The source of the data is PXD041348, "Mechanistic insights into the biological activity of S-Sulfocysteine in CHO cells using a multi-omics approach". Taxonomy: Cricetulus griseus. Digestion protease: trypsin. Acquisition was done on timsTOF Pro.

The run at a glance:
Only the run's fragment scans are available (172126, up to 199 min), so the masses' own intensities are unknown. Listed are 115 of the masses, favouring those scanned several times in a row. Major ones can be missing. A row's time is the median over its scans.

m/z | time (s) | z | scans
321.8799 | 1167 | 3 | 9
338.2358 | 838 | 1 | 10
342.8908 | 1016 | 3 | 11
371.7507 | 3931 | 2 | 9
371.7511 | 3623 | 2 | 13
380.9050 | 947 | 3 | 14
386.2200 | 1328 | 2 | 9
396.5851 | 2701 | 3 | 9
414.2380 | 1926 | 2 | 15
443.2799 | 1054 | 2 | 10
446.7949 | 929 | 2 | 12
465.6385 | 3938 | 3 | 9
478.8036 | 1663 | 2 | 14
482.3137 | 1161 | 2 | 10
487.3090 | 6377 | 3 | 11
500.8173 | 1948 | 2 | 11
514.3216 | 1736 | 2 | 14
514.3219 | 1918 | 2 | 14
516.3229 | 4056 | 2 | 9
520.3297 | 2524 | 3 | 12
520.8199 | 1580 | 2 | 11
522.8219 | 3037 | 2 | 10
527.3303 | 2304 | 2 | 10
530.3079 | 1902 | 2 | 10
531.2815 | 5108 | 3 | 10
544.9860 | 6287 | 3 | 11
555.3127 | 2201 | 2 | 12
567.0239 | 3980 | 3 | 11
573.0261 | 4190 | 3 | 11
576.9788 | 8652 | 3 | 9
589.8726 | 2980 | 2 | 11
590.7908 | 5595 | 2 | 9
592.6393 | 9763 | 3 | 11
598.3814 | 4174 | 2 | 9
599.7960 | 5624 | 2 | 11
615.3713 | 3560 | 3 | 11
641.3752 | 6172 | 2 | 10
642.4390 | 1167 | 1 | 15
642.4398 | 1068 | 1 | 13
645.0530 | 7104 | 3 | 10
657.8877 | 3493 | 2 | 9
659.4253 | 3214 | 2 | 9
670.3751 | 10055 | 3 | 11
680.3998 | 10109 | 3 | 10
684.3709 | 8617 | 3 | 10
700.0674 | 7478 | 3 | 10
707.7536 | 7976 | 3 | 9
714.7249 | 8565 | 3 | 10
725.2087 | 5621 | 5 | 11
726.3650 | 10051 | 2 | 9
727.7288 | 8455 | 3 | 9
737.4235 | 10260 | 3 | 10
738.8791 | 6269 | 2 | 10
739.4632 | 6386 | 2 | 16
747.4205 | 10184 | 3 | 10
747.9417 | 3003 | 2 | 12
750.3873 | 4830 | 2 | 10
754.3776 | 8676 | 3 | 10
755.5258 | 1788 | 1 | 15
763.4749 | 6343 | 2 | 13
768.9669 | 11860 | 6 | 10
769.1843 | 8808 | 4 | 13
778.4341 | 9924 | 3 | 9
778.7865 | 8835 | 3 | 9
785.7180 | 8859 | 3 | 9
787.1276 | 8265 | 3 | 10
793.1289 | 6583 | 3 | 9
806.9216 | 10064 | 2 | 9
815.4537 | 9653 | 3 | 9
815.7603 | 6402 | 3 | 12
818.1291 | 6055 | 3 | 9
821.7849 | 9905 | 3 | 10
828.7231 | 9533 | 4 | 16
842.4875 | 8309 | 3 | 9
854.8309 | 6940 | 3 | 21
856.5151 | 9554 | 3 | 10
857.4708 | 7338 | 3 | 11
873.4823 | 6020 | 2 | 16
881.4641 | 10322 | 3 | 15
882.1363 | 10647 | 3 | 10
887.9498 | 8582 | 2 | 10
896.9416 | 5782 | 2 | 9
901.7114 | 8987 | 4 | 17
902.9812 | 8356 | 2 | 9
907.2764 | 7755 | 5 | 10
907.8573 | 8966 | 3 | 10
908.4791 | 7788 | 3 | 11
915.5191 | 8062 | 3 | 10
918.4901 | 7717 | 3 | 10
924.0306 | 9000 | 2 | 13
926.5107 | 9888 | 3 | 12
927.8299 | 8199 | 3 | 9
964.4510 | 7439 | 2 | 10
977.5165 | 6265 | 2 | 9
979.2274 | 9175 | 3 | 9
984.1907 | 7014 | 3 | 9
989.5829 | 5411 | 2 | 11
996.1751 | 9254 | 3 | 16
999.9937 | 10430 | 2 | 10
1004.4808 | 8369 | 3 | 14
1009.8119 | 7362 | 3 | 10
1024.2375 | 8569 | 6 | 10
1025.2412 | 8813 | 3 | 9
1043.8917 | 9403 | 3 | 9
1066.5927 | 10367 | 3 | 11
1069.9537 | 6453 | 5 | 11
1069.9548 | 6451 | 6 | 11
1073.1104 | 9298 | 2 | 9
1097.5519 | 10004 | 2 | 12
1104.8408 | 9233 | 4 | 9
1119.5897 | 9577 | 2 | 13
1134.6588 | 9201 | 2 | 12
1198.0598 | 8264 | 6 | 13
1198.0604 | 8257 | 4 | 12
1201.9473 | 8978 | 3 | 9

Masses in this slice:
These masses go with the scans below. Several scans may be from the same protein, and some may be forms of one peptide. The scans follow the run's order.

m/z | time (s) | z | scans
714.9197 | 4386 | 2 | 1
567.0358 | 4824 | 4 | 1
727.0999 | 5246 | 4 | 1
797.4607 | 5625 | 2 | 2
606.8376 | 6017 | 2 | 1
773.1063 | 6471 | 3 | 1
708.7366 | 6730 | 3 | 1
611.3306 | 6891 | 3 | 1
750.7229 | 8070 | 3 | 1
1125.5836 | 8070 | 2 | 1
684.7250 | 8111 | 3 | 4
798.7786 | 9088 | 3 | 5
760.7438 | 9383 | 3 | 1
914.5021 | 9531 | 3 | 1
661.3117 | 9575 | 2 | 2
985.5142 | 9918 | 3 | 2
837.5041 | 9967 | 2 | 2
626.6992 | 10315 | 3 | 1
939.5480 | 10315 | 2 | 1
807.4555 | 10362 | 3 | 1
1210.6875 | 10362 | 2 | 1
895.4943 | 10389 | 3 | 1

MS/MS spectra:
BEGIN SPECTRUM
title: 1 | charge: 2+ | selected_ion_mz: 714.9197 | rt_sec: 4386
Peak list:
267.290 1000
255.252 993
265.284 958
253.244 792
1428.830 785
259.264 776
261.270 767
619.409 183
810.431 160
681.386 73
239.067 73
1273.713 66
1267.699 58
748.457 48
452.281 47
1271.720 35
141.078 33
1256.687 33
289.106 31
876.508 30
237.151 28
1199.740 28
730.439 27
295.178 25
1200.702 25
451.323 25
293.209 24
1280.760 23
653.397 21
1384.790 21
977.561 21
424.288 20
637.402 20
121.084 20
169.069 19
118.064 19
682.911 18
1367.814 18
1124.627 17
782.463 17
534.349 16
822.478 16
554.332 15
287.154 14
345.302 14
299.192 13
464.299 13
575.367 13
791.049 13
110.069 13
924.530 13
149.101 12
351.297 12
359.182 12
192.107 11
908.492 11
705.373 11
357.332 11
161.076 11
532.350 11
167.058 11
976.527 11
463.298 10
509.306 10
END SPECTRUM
First choice: (tmtpro)-FTQEPAK(tmtpro)
Confidence in the match: 65%
Not ruled out: none of these (prob. 35%)
Identified fragments: y1 at 451.323, y3 at 619.409, y4 at 748.457, y5 at 876.508, y6 at 977.561, b1 at 452.281, b3 at 681.386, b4 at 810.431, y4-H2O at 730.439, a1 at 424.288, a3 at 653.397, parent at 1428.830

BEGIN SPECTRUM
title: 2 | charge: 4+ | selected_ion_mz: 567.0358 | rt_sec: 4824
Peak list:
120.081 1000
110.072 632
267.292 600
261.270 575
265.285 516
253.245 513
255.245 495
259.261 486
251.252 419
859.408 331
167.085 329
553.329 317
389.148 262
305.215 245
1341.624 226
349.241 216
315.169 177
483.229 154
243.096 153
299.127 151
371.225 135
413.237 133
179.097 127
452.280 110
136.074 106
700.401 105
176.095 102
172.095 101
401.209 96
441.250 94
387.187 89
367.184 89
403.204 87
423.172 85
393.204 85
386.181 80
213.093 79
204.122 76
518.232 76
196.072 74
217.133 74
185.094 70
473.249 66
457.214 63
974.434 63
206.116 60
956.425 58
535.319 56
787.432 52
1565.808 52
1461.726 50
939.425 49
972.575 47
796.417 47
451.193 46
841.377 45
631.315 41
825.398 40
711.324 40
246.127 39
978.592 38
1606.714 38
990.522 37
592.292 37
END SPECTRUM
First choice: (tmtpro)-FTFSHPNRDPMIDNNR
Confidence in the match: 99%
Identified fragments: y3 at 403.204, y4 at 518.232, y5 at 631.315, y7 at 859.408, y8 at 974.434, y11 at 1341.624, b1 at 452.280, b2 at 553.329, b3 at 700.401, b4 at 787.432, y3-NH3 at 386.181, y8-H2O at 956.425, b2-H2O at 535.319, int(DPMI) at 457.214, int(PNRD) at 483.229, int(PNRDPM) at 711.324, imm H at 110.072, imm F at 120.081, whole tag at 305.215

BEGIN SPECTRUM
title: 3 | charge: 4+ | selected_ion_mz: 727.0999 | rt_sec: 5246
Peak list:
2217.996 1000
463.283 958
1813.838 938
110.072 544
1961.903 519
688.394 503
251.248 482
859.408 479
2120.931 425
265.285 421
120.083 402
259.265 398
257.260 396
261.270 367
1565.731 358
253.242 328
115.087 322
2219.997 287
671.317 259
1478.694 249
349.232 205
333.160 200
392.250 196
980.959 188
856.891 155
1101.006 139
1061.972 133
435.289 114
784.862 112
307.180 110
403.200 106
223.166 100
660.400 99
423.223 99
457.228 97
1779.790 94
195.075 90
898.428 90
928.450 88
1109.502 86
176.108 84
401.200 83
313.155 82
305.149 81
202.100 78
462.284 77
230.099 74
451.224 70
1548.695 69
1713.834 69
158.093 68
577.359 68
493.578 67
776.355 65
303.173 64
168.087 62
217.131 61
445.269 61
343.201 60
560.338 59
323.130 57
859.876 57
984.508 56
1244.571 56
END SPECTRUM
First choice: (tmtpro)-SAPQPC(cam)FTFSHPNRDPMIDNNR
Confidence in the match: 99%
Identified fragments: y3 at 403.200, y7 at 859.408, y10 at 1244.571, y11^2 at 671.317, y12 at 1478.694, y12^3 at 493.578, y13 at 1565.731, y14^2 at 856.891, y15 at 1813.838, y16^2 at 980.959, y17 at 2120.931, y18 at 2217.996, y18^2 at 1109.502, b1 at 392.250, b2 at 463.283, b3 at 560.338, b4 at 688.394, y1-NH3 at 158.093, y13-NH3 at 1548.695, y15-H2O^2 at 898.428, y18-NH3^2 at 1101.006, b2-H2O at 445.269, b6-NH3 at 928.450, a2 at 435.289, a4 at 660.400, imm H at 110.072, imm F at 120.083

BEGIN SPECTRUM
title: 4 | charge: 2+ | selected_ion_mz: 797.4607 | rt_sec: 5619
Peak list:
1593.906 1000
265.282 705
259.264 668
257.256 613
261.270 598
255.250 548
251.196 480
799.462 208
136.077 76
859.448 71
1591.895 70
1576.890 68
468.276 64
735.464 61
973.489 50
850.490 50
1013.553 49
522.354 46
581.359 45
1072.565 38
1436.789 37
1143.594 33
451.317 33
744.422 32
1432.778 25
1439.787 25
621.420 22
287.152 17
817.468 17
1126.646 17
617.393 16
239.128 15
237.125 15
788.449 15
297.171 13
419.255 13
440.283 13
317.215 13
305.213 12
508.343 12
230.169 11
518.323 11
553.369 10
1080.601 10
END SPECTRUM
First choice: (tmtpro)-YIYDNVAK(tmtpro)
Confidence in the match: 90%
Identified fragments: y1 at 451.317, y2 at 522.354, y3 at 621.420, y4 at 735.464, y5 at 850.490, y6 at 1013.553, y7 at 1126.646, b1 at 468.276, b2 at 581.359, b3 at 744.422, b4 at 859.448, b5 at 973.489, b6 at 1072.565, b7 at 1143.594, a1 at 440.283, a2 at 553.369, parent-H2O^2 at 788.449, parent at 1593.906, imm Y at 136.077, whole tag at 305.213

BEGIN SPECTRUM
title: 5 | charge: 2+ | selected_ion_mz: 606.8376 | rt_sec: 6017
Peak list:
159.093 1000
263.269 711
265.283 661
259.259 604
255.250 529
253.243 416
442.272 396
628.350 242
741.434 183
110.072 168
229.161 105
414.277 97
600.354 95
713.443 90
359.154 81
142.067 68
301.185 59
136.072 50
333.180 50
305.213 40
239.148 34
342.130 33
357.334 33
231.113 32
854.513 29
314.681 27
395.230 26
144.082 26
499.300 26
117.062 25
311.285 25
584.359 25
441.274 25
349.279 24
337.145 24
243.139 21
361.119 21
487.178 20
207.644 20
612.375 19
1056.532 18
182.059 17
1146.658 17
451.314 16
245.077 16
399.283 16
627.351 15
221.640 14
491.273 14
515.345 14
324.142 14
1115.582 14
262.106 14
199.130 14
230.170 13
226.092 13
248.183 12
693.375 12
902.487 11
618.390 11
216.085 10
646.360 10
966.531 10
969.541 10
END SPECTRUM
First choice: (tmtpro)-HWILPQD
Confidence in the match: 90%
Identified fragments: y2 at 262.106, y3 at 359.154, b1 at 442.272, b2 at 628.350, b3 at 741.434, b4 at 854.513, y2-NH3 at 245.077, y3-NH3 at 342.130, a1 at 414.277, a2 at 600.354, a3 at 713.443, imm H at 110.072, imm W at 159.093, whole tag at 305.213

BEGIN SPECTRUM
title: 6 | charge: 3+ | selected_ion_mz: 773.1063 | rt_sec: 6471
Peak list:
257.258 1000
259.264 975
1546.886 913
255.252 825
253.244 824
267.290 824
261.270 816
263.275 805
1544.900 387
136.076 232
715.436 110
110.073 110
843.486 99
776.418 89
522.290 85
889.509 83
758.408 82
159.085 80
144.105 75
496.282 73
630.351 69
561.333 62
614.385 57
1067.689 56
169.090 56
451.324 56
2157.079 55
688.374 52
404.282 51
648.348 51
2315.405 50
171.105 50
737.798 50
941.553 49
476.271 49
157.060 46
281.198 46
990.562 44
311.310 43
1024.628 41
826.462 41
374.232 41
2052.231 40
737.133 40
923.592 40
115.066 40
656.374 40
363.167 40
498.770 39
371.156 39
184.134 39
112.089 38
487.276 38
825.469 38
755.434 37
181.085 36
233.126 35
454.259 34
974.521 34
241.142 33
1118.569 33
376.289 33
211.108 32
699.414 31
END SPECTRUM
First choice: (tmtpro)-GQASQITASNLVQTYK(tmtpro)
Confidence in the match: 90%
Identified fragments: y1 at 451.324, y2 at 614.385, y3 at 715.436, y4 at 843.486, b3 at 561.333, b5 at 776.418, b6 at 889.509, b7 at 990.562, y4-H2O at 825.469, y4-NH3 at 826.462, b4-H2O at 630.351, b5-H2O at 758.408, imm Y at 136.076

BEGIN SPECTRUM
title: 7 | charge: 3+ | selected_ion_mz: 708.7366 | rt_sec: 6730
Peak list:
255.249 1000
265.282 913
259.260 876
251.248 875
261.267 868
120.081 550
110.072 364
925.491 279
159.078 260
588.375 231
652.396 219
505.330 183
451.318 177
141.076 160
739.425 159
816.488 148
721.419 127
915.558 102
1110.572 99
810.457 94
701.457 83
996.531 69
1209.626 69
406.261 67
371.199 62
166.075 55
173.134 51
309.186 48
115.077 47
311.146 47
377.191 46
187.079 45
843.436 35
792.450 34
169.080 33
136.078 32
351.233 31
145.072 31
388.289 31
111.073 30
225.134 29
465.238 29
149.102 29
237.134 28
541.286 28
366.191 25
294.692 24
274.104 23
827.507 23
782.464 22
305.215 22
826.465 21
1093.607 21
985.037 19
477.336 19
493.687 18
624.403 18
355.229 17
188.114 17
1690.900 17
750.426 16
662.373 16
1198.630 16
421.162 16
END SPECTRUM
First choice: (tmtpro)-TVFSADANVVDLHK(tmtpro)
Confidence in the match: 99%
Identified fragments: y1 at 451.318, y2 at 588.375, y2^2 at 294.692, y3 at 701.457, y3^2 at 351.233, y4 at 816.488, y5 at 915.558, b1 at 406.261, b2 at 505.330, b3 at 652.396, b4 at 739.425, b5 at 810.457, b6 at 925.491, b7 at 996.531, b8 at 1110.572, b9 at 1209.626, b4-H2O at 721.419, b5-H2O at 792.450, a2 at 477.336, a3 at 624.403, int(SAD) at 274.104, imm H at 110.072, imm F at 120.081, whole tag at 305.215

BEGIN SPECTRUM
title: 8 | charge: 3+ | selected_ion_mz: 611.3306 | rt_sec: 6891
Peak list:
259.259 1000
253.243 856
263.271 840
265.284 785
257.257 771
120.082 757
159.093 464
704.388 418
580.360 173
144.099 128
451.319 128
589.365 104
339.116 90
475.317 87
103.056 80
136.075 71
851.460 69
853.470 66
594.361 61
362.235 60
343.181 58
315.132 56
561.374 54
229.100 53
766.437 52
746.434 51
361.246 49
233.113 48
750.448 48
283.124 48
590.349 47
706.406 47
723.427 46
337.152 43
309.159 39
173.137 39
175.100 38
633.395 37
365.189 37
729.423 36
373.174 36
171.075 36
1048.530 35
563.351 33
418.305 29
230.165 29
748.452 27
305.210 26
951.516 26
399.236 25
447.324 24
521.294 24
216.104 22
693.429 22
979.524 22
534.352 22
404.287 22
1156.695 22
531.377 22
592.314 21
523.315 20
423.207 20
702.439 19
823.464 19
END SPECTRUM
First choice: (tmtpro)-GLNDFQSWEK(tmtpro)
Confidence in the match: 99%
Identified fragments: y1 at 451.319, y2 at 580.360, y3 at 766.437, y4 at 853.470, b1 at 362.235, b2 at 475.317, b3 at 589.365, b4 at 704.388, b5 at 851.460, b6 at 979.524, b7-H2O at 1048.530, a2 at 447.324, a3 at 561.374, a5 at 823.464, a6 at 951.516, imm F at 120.082, imm W at 159.093

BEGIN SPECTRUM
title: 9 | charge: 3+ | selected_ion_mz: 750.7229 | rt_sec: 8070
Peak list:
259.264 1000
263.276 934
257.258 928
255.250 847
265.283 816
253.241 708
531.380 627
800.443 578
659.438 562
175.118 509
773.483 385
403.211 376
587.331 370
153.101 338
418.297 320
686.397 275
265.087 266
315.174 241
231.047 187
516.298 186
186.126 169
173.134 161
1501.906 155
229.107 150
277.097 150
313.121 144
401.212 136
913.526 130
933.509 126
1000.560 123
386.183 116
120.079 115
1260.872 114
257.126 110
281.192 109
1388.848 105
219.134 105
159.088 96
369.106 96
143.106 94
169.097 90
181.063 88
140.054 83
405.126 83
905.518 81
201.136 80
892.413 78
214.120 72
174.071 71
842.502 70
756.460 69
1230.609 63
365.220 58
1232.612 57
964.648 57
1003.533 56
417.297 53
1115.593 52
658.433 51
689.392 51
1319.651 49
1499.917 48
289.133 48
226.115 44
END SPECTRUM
First choice: (tmtpro)-LLQNC(cam)SDDSLNVALPMR
Confidence in the match: 99%
Identified fragments: y1 at 175.118, y3 at 403.211, y4 at 516.298, y5 at 587.331, y6 at 686.397, y7 at 800.443, y8 at 913.526, y9 at 1000.560, y10 at 1115.593, y11 at 1230.609, b1 at 418.297, b2 at 531.380, b3 at 659.438, b4 at 773.483, b5 at 933.509, y2-NH3 at 289.133, y3-NH3 at 386.183, b4-NH3 at 756.460, a5 at 905.518, int(SDDS) at 405.126

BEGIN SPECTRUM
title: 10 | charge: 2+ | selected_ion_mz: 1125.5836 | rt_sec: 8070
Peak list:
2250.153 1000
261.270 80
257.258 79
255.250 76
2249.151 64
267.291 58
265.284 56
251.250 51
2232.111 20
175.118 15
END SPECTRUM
First choice: (tmtpro)-LLQNC(cam)SDDSLNVALPMR
Confidence in the match: 60%
Not ruled out: none of these (prob. 40%)
Identified fragments: y1 at 175.118, parent at 2250.153

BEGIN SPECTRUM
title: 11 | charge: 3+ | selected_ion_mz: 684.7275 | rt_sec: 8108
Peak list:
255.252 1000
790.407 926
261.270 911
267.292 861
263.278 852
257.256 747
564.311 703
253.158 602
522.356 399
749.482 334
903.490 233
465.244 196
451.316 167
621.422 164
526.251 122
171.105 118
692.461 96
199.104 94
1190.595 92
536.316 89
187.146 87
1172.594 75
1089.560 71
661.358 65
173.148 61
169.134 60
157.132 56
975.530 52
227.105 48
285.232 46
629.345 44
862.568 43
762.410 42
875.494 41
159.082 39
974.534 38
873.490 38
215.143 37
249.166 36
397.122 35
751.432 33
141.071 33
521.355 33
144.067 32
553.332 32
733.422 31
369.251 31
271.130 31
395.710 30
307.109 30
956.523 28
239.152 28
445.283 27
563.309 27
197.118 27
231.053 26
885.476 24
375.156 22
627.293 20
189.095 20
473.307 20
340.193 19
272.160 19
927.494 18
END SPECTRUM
First choice: (tmtpro)-C(cam)VPEIADTLGAVAK(tmtpro)
Confidence in the match: 99%
Identified fragments: y1 at 451.316, y2 at 522.356, y3 at 621.422, y4 at 692.461, y5 at 749.482, y6 at 862.568, b1 at 465.244, b2 at 564.311, b3 at 661.358, b4 at 790.407, b5 at 903.490, b6 at 974.534, b7 at 1089.560, b8 at 1190.595, y7-H2O^2 at 473.307, b5-H2O at 885.476, b6-H2O at 956.523, b8-H2O at 1172.594, a2 at 536.316, a4 at 762.410, a5 at 875.494, int(TLG) at 272.160, int(PEIAD) at 526.251, int(PEIADT) at 627.293

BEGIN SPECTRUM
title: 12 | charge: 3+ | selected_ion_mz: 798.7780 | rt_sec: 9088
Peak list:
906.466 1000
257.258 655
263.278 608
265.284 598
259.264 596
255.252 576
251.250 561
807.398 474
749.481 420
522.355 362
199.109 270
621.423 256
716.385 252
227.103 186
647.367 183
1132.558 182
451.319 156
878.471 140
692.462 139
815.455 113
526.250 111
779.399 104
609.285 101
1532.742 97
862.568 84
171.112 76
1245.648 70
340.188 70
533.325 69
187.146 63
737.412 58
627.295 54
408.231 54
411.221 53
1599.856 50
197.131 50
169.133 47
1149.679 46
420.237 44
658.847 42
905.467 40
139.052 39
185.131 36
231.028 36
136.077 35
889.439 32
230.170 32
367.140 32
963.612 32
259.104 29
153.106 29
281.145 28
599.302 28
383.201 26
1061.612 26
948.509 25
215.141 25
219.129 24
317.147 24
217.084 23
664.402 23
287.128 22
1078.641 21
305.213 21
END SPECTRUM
Against scan 11, this peptide measures about 342.15 Da heavier. Recurring here: scan 11's y1, y2, y3, y4, y5 and y6. Moved by the same mass: that scan's b1 to 807.398 (b4 here), b2 to 906.466 (b5 here), b4 to 1132.558 (b7 here), b5 to 1245.648 (b8 here), b8 to 1532.742 (b11 here).
First choice: (tmtpro)-DLNC(cam)VPEIADTLGAVAK(tmtpro)
Confidence in the match: 99%
Identified fragments: y1 at 451.319, y2 at 522.355, y3 at 621.423, y4 at 692.462, y5 at 749.481, y6 at 862.568, y7 at 963.612, y8 at 1078.641, y9 at 1149.679, b1 at 420.237, b2 at 533.325, b3 at 647.367, b4 at 807.398, b5 at 906.466, b7 at 1132.558, b8 at 1245.648, b11 at 1532.742, y8-NH3 at 1061.612, b5-NH3 at 889.439, a4 at 779.399, a5 at 878.471, int(PEI) at 340.188, int(PEIA) at 411.221, int(PEIAD) at 526.250, int(PEIADT) at 627.295, whole tag at 305.213

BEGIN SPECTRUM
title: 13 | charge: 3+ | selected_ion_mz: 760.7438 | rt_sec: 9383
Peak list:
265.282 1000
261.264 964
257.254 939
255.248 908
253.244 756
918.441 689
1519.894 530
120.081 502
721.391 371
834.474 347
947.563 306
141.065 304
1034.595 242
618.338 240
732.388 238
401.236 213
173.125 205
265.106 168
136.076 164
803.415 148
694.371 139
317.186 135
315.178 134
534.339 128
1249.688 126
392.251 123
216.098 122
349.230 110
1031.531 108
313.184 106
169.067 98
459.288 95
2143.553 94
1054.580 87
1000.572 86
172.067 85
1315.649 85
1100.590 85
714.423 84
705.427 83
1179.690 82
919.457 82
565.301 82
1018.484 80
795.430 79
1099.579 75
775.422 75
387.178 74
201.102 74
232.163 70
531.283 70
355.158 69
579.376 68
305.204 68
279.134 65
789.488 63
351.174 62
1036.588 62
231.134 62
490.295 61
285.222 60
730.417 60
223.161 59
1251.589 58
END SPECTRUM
First choice: (tmtpro)-SPENADISQSLLQTFIGR
Confidence in the match: 99%
Identified fragments: y6 at 721.391, y7 at 834.474, y8 at 947.563, y9 at 1034.595, y11 at 1249.688, b1 at 392.251, b3 at 618.338, b4 at 732.388, b5 at 803.415, b6 at 918.441, b7 at 1031.531, b10-H2O at 1315.649, a5 at 775.422, imm F at 120.081

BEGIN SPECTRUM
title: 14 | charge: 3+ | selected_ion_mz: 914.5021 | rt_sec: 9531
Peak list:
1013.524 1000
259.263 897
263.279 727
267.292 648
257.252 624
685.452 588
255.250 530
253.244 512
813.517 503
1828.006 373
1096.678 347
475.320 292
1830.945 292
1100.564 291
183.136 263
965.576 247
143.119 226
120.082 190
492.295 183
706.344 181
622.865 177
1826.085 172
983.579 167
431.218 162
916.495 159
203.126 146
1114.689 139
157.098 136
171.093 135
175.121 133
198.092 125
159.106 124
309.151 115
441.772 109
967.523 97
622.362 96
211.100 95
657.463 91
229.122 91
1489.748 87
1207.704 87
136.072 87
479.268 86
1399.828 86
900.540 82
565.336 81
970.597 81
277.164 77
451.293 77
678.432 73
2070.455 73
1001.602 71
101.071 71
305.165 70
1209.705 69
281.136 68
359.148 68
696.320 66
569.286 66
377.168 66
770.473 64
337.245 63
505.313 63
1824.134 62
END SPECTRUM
First choice: (tmtpro)-IGPLQSTLEVGLESPPLSVSEER
Confidence in the match: 99%
Identified fragments: y1 at 175.121, y6 at 706.344, y8 at 916.495, y9 at 1013.524, y10 at 1100.564, b2 at 475.320, b4 at 685.452, b5 at 813.517, b6 at 900.540, b7 at 1001.602, b8 at 1114.689, b11 at 1399.828, b7-H2O at 983.579, b8-H2O at 1096.678, a4 at 657.463, int(STLE) at 431.218, imm Q at 101.071

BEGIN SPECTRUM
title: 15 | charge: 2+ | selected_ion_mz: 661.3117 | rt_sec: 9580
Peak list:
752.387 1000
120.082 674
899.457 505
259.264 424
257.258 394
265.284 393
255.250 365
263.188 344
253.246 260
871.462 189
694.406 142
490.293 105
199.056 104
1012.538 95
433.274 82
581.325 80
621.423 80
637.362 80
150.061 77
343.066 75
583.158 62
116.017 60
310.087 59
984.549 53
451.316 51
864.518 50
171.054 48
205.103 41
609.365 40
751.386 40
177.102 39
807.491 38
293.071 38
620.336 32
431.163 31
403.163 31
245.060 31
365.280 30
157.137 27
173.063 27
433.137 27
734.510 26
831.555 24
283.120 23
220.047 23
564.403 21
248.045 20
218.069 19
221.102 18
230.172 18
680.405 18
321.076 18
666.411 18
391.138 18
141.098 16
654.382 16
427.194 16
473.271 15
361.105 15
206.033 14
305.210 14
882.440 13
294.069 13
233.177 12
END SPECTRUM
First choice: (tmtpro)-QGFDFLC(cam)M
Confidence in the match: 99%
Identified fragments: y1 at 150.061, y2 at 310.087, b1 at 433.274, b2 at 490.293, b3 at 637.362, b4 at 752.387, b5 at 899.457, b6 at 1012.538, b2-NH3 at 473.271, b3-NH3 at 620.336, b5-NH3 at 882.440, a3 at 609.365, a5 at 871.462, a6 at 984.549, imm F at 120.082

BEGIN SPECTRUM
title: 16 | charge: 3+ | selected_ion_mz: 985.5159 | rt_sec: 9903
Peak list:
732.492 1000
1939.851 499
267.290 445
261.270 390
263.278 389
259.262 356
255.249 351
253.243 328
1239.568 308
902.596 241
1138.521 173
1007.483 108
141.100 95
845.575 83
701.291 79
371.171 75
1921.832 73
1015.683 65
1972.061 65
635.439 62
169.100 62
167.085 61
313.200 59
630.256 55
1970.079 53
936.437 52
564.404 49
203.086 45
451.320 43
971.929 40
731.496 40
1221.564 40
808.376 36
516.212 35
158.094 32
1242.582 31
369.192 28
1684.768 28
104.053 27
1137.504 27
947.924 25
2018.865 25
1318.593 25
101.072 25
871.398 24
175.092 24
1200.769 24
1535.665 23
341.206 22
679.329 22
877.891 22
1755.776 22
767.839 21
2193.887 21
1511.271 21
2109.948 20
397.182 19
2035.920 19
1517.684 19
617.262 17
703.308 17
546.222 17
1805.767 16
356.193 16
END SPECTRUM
First choice: (tmtpro)-QDMEQAMTPSEMANALGLPALK(tmtpro)
Confidence in the match: 99%
Identified fragments: y1 at 451.320, y2 at 564.404, y3 at 635.439, y4 at 732.492, y5 at 845.575, y6 at 902.596, y7 at 1015.683, y9 at 1200.769, b3 at 679.329, b4 at 808.376, b5 at 936.437, b6 at 1007.483, b7 at 1138.521, b8 at 1239.568, b15 at 1939.851, b17 at 2109.948, b8-H2O at 1221.564, b9-H2O at 1318.593, b11-NH3 at 1535.665, b15-H2O at 1921.832, b16-NH3 at 2035.920, int(AM) at 203.086, int(NALG) at 356.193, int(PSEMA) at 516.212, int(PSEMAN) at 630.256, imm Q at 101.072, imm M at 104.053

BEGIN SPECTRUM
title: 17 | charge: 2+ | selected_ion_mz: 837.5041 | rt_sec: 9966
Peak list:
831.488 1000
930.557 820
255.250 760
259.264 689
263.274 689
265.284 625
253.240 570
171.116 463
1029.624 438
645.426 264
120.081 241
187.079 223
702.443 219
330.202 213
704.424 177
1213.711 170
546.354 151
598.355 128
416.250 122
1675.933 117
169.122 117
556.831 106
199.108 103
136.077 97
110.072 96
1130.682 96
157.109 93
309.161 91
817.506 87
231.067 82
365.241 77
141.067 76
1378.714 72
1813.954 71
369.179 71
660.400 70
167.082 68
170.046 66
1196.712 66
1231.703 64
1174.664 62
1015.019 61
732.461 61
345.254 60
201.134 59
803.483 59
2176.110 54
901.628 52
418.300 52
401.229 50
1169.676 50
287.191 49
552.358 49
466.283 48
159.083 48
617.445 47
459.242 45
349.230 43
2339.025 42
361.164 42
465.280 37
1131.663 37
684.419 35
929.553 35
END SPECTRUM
First choice: (tmtpro)-LQVGEVVTTIPTI
Confidence in the match: 99%
Identified fragments: y3 at 330.202, b1 at 418.300, b2 at 546.354, b3 at 645.426, b4 at 702.443, b5 at 831.488, b6 at 930.557, b7 at 1029.624, b8 at 1130.682, b9 at 1231.703, b9-H2O at 1213.711

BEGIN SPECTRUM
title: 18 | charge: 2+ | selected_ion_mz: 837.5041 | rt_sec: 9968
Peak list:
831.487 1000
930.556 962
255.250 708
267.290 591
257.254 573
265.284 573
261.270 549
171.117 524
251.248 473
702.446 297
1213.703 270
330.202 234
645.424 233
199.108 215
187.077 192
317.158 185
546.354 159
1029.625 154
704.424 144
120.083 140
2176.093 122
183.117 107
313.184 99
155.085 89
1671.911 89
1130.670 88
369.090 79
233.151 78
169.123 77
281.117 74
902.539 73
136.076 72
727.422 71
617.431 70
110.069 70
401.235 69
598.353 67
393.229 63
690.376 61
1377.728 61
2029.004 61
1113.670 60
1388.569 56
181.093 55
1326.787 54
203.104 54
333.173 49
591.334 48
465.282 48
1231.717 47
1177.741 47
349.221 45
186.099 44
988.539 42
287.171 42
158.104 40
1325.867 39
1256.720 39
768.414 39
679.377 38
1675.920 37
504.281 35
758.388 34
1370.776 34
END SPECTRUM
The same precursor as scan 17 and at about the same time. Recurring here: scan 17's b3, b4, b5, b6, b7, b8, b9 and y3.
First choice: (tmtpro)-LQVGEVVTTIPTI
Confidence in the match: 99%
Identified fragments: y2 at 233.151, y3 at 330.202, b2 at 546.354, b3 at 645.424, b4 at 702.446, b5 at 831.487, b6 at 930.556, b7 at 1029.625, b8 at 1130.670, b9 at 1231.717, b9-H2O at 1213.703, b10-H2O at 1326.787, a3 at 617.431

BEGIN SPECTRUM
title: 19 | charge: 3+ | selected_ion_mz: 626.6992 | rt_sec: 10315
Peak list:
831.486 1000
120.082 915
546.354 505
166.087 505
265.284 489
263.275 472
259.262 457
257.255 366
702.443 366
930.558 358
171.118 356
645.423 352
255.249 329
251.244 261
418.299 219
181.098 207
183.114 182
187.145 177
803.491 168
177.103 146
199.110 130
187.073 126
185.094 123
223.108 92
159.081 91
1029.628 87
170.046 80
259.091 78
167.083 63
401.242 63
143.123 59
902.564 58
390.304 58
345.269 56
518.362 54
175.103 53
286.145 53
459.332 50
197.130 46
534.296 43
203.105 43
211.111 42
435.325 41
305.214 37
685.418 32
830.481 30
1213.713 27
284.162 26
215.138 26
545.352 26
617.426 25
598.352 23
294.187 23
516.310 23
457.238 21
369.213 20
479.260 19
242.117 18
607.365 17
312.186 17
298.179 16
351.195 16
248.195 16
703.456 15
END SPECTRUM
Relative to scan 17, this peptide measures about 204.08 Da heavier. The peaks in common include scan 17's b1, b2, b3, b4, b5, b6 and b7. Moved by the same mass: that scan's y3 to 534.296 (y5 here).
First choice: (tmtpro)-LQVGEVVTTIPTIGF
Confidence in the match: 99%
Identified fragments: y1 at 166.087, y2 at 223.108, y5 at 534.296, b1 at 418.299, b2 at 546.354, b3 at 645.423, b4 at 702.443, b5 at 831.486, b6 at 930.558, b7 at 1029.628, b4-NH3 at 685.418, b9-H2O at 1213.713, a1 at 390.304, a2 at 518.362, a3 at 617.426, a5 at 803.491, a6 at 902.564, int(PT-H2O) at 181.098, int(GE) at 187.073, int(TI-CO) at 187.145, int(TI-H2O) at 197.130, int(PT) at 199.110, int(TI) at 215.138, int(PTIG) at 369.213, int(VVTT) at 401.242, imm F at 120.082, whole tag at 305.214

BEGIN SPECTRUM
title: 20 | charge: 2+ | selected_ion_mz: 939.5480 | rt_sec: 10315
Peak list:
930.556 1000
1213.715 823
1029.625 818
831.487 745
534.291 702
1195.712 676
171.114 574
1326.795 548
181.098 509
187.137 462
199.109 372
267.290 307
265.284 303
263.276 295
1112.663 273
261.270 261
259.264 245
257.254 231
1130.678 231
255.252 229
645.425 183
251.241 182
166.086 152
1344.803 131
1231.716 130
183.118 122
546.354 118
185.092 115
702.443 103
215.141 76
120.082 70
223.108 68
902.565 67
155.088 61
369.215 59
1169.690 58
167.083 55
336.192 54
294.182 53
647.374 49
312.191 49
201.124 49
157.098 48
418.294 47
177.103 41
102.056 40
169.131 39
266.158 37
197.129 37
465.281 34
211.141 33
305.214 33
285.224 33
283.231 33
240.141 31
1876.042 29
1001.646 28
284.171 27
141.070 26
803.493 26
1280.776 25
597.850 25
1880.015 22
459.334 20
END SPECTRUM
The same neutral mass as scan 19, at another charge and at about the same time. Recurring here: scan 19's b3, b4, b5, b6, b7, y1, y2 and y5.
First choice: (tmtpro)-LQVGEVVTTIPTIGF
Confidence in the match: 99%
Identified fragments: y1 at 166.086, y2 at 223.108, y3 at 336.192, y5 at 534.291, y6 at 647.374, b1 at 418.294, b2 at 546.354, b3 at 645.425, b4 at 702.443, b5 at 831.487, b6 at 930.556, b7 at 1029.625, b8 at 1130.678, b9 at 1231.716, b10 at 1344.803, b8-H2O at 1112.663, b9-H2O at 1213.715, b10-H2O at 1326.795, a5 at 803.493, a6 at 902.565, int(VG) at 157.098, int(IG) at 171.114, int(PT-H2O) at 181.098, int(PT) at 199.109, int(VT) at 201.124, int(TIP-H2O) at 294.182, int(TIP) at 312.191, int(PTIG) at 369.215, imm E at 102.056, imm F at 120.082, whole tag at 305.214

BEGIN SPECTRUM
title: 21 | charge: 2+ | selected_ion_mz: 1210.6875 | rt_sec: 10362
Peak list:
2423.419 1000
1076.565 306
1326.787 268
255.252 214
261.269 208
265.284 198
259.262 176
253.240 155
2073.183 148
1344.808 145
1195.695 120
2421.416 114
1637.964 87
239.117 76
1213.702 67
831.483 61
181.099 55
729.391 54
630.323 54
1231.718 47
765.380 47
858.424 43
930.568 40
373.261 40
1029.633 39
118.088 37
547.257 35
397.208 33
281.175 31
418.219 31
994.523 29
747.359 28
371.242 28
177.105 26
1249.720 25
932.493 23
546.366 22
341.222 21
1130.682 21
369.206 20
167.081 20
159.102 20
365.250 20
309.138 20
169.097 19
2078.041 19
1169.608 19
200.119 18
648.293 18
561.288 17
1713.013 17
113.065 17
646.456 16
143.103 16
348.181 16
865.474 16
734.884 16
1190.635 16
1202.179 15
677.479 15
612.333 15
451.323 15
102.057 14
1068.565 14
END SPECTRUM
Relative to scan 20, the neutral mass is about 542.28 Da heavier. The peaks in common include that scan's b2, b5, b6, b7, b8, b9 and b10. Moved by the same mass: scan 20's y2 to 765.380 (y7 here), y5 to 1076.565 (y10 here).
First choice: (tmtpro)-LQVGEVVTTIPTIGFNVETV
Confidence in the match: 99%
Identified fragments: y1 at 118.088, y3 at 348.181, y5 at 561.288, y7 at 765.380, y10 at 1076.565, b2 at 546.366, b5 at 831.483, b6 at 930.568, b7 at 1029.633, b8 at 1130.682, b9 at 1231.718, b10 at 1344.808, b14 at 1713.013, b17 at 2073.183, y7-H2O at 747.359, b9-H2O at 1213.702, b10-H2O at 1326.787, b13-H2O at 1637.964, parent-NH3^2 at 1202.179, int(PTIGFN) at 630.323

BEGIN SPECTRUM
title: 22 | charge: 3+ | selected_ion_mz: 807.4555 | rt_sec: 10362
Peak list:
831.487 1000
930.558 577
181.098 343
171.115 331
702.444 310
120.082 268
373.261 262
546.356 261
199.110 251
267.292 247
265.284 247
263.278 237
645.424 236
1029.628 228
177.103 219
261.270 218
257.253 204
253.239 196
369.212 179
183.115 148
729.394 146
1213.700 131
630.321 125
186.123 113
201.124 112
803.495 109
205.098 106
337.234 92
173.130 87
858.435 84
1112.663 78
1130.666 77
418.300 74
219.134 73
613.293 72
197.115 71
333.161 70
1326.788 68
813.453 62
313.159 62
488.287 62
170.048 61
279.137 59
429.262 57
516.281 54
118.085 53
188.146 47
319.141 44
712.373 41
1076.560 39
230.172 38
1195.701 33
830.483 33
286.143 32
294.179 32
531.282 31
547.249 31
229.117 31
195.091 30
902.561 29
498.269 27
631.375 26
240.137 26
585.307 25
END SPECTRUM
The same neutral mass as scan 21, in a different charge state and at about the same time. The peaks in common include scan 21's b2, b5, b6, b7, b8, y1 and y10.
First choice: (tmtpro)-LQVGEVVTTIPTIGFNVETV
Confidence in the match: 99%
Identified fragments: y1 at 118.085, y2 at 219.134, y10 at 1076.560, b1 at 418.300, b2 at 546.356, b3 at 645.424, b4 at 702.444, b5 at 831.487, b6 at 930.558, b7 at 1029.628, b8 at 1130.666, y2-H2O at 201.124, b8-H2O at 1112.663, b9-H2O at 1213.700, b10-H2O at 1326.788, a5 at 803.495, a6 at 902.561, int(GF-CO) at 177.103, int(GF) at 205.098, int(EV) at 229.117, int(GFN) at 319.141, int(PTIG) at 369.212, int(PTIGF) at 516.281, int(PTIGFN) at 630.321, imm F at 120.082

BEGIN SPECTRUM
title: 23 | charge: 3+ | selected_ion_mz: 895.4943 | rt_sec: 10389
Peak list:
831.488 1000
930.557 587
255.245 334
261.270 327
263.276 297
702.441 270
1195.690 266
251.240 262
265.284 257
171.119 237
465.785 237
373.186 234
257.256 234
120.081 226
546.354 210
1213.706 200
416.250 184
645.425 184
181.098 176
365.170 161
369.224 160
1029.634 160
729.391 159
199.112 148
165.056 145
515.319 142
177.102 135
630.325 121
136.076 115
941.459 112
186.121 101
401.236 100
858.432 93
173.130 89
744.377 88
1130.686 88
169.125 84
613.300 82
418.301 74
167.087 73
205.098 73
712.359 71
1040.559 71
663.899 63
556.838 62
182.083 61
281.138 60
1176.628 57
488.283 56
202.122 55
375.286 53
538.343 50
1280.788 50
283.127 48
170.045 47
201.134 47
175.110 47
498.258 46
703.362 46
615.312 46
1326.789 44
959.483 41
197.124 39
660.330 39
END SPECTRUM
Against scan 21, the neutral mass is about 264.10 Da heavier. Recurring here: that scan's b2, b5, b6, b7 and b8.
First choice: (tmtpro)-LQVGEVVTTIPTIGFNVETVTY
Confidence in the match: 90%
Identified fragments: y1 at 182.083, y2 at 283.127, b1 at 418.301, b2 at 546.354, b3 at 645.425, b4 at 702.441, b5 at 831.488, b6 at 930.557, b7 at 1029.634, b8 at 1130.686, b9-H2O at 1213.706, b10-H2O at 1326.789, int(VVTT) at 401.236, int(PTIGFN) at 630.325, imm F at 120.081, imm Y at 136.076

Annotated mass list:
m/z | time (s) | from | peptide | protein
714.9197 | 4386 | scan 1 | (tmtpro)-FTQEPAK(tmtpro) (uncertain) | Prmt5, if the peptide is right
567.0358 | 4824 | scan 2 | (tmtpro)-FTFSHPNRDPMIDNNR | Prmt5
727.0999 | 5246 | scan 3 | (tmtpro)-SAPQPC(cam)FTFSHPNRDPMIDNNR | Prmt5
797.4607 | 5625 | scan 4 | (tmtpro)-YIYDNVAK(tmtpro) | Rcn1
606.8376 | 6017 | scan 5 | (tmtpro)-HWILPQD | Rcn1
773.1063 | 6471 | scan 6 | (tmtpro)-GQASQITASNLVQTYK(tmtpro) | Gins3
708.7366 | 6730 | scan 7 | (tmtpro)-TVFSADANVVDLHK(tmtpro) | Gins3
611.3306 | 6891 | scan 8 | (tmtpro)-GLNDFQSWEK(tmtpro) | Gins3
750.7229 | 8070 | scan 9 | (tmtpro)-LLQNC(cam)SDDSLNVALPMR | Ube3c
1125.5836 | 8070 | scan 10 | (tmtpro)-LLQNC(cam)SDDSLNVALPMR (uncertain) | Ube3c, if the peptide is right
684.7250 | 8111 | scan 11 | (tmtpro)-C(cam)VPEIADTLGAVAK(tmtpro) | Prmt5
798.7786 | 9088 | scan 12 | (tmtpro)-DLNC(cam)VPEIADTLGAVAK(tmtpro) | Prmt5
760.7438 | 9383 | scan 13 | (tmtpro)-SPENADISQSLLQTFIGR | Gins3
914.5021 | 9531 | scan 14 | (tmtpro)-IGPLQSTLEVGLESPPLSVSEER | Ube3c
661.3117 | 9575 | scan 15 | (tmtpro)-QGFDFLC(cam)M | Prmt5
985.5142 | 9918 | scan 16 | (tmtpro)-QDMEQAMTPSEMANALGLPALK(tmtpro) | Arl1
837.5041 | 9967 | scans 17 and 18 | (tmtpro)-LQVGEVVTTIPTI | Arl1
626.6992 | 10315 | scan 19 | (tmtpro)-LQVGEVVTTIPTIGF | Arl1
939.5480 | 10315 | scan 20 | (tmtpro)-LQVGEVVTTIPTIGF | Arl1
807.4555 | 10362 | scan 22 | (tmtpro)-LQVGEVVTTIPTIGFNVETV | Arl1
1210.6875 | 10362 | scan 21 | (tmtpro)-LQVGEVVTTIPTIGFNVETV | Arl1
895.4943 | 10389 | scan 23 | (tmtpro)-LQVGEVVTTIPTIGFNVETVTY | Arl1

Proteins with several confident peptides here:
- Scans 2, 3, 11, 12 and 15: 5 peptides of Protein arginine N-methyltransferase 5 (Prmt5, A0A8C2M5Z9). These scans cover residues 19-43 and 513-534 of its 637 residues. Scan 1 may belong here too.
- Scans 4 and 5: 2 peptides of Reticulocalbin-1 (Rcn1, A0A9J7JZG4). These scans cover residues 109-116 and 265-271 of its 325 residues.
- Scans 6, 7, 8 and 13: 4 peptides of DNA replication complex GINS protein PSF3 (Gins3, G3I2X6). These scans cover residues 98-111, 128-145 and 182-207 of its 216 residues.
- Scans 9 and 14: 2 peptides of Ubiquitin-protein ligase E3C (Ube3c, A0A8C2LZX2). These scans cover residues 154-170 and 659-681 of its 1083 residues. Scan 10 may belong here too.
- Scans 16, 17, 18, 19, 20, 21, 22 and 23: 5 peptides of ADP-ribosylation factor-like protein 1 (Arl1, A0A8C2LS51). These scans cover residues 57-78 and 148-169 of its 201 residues.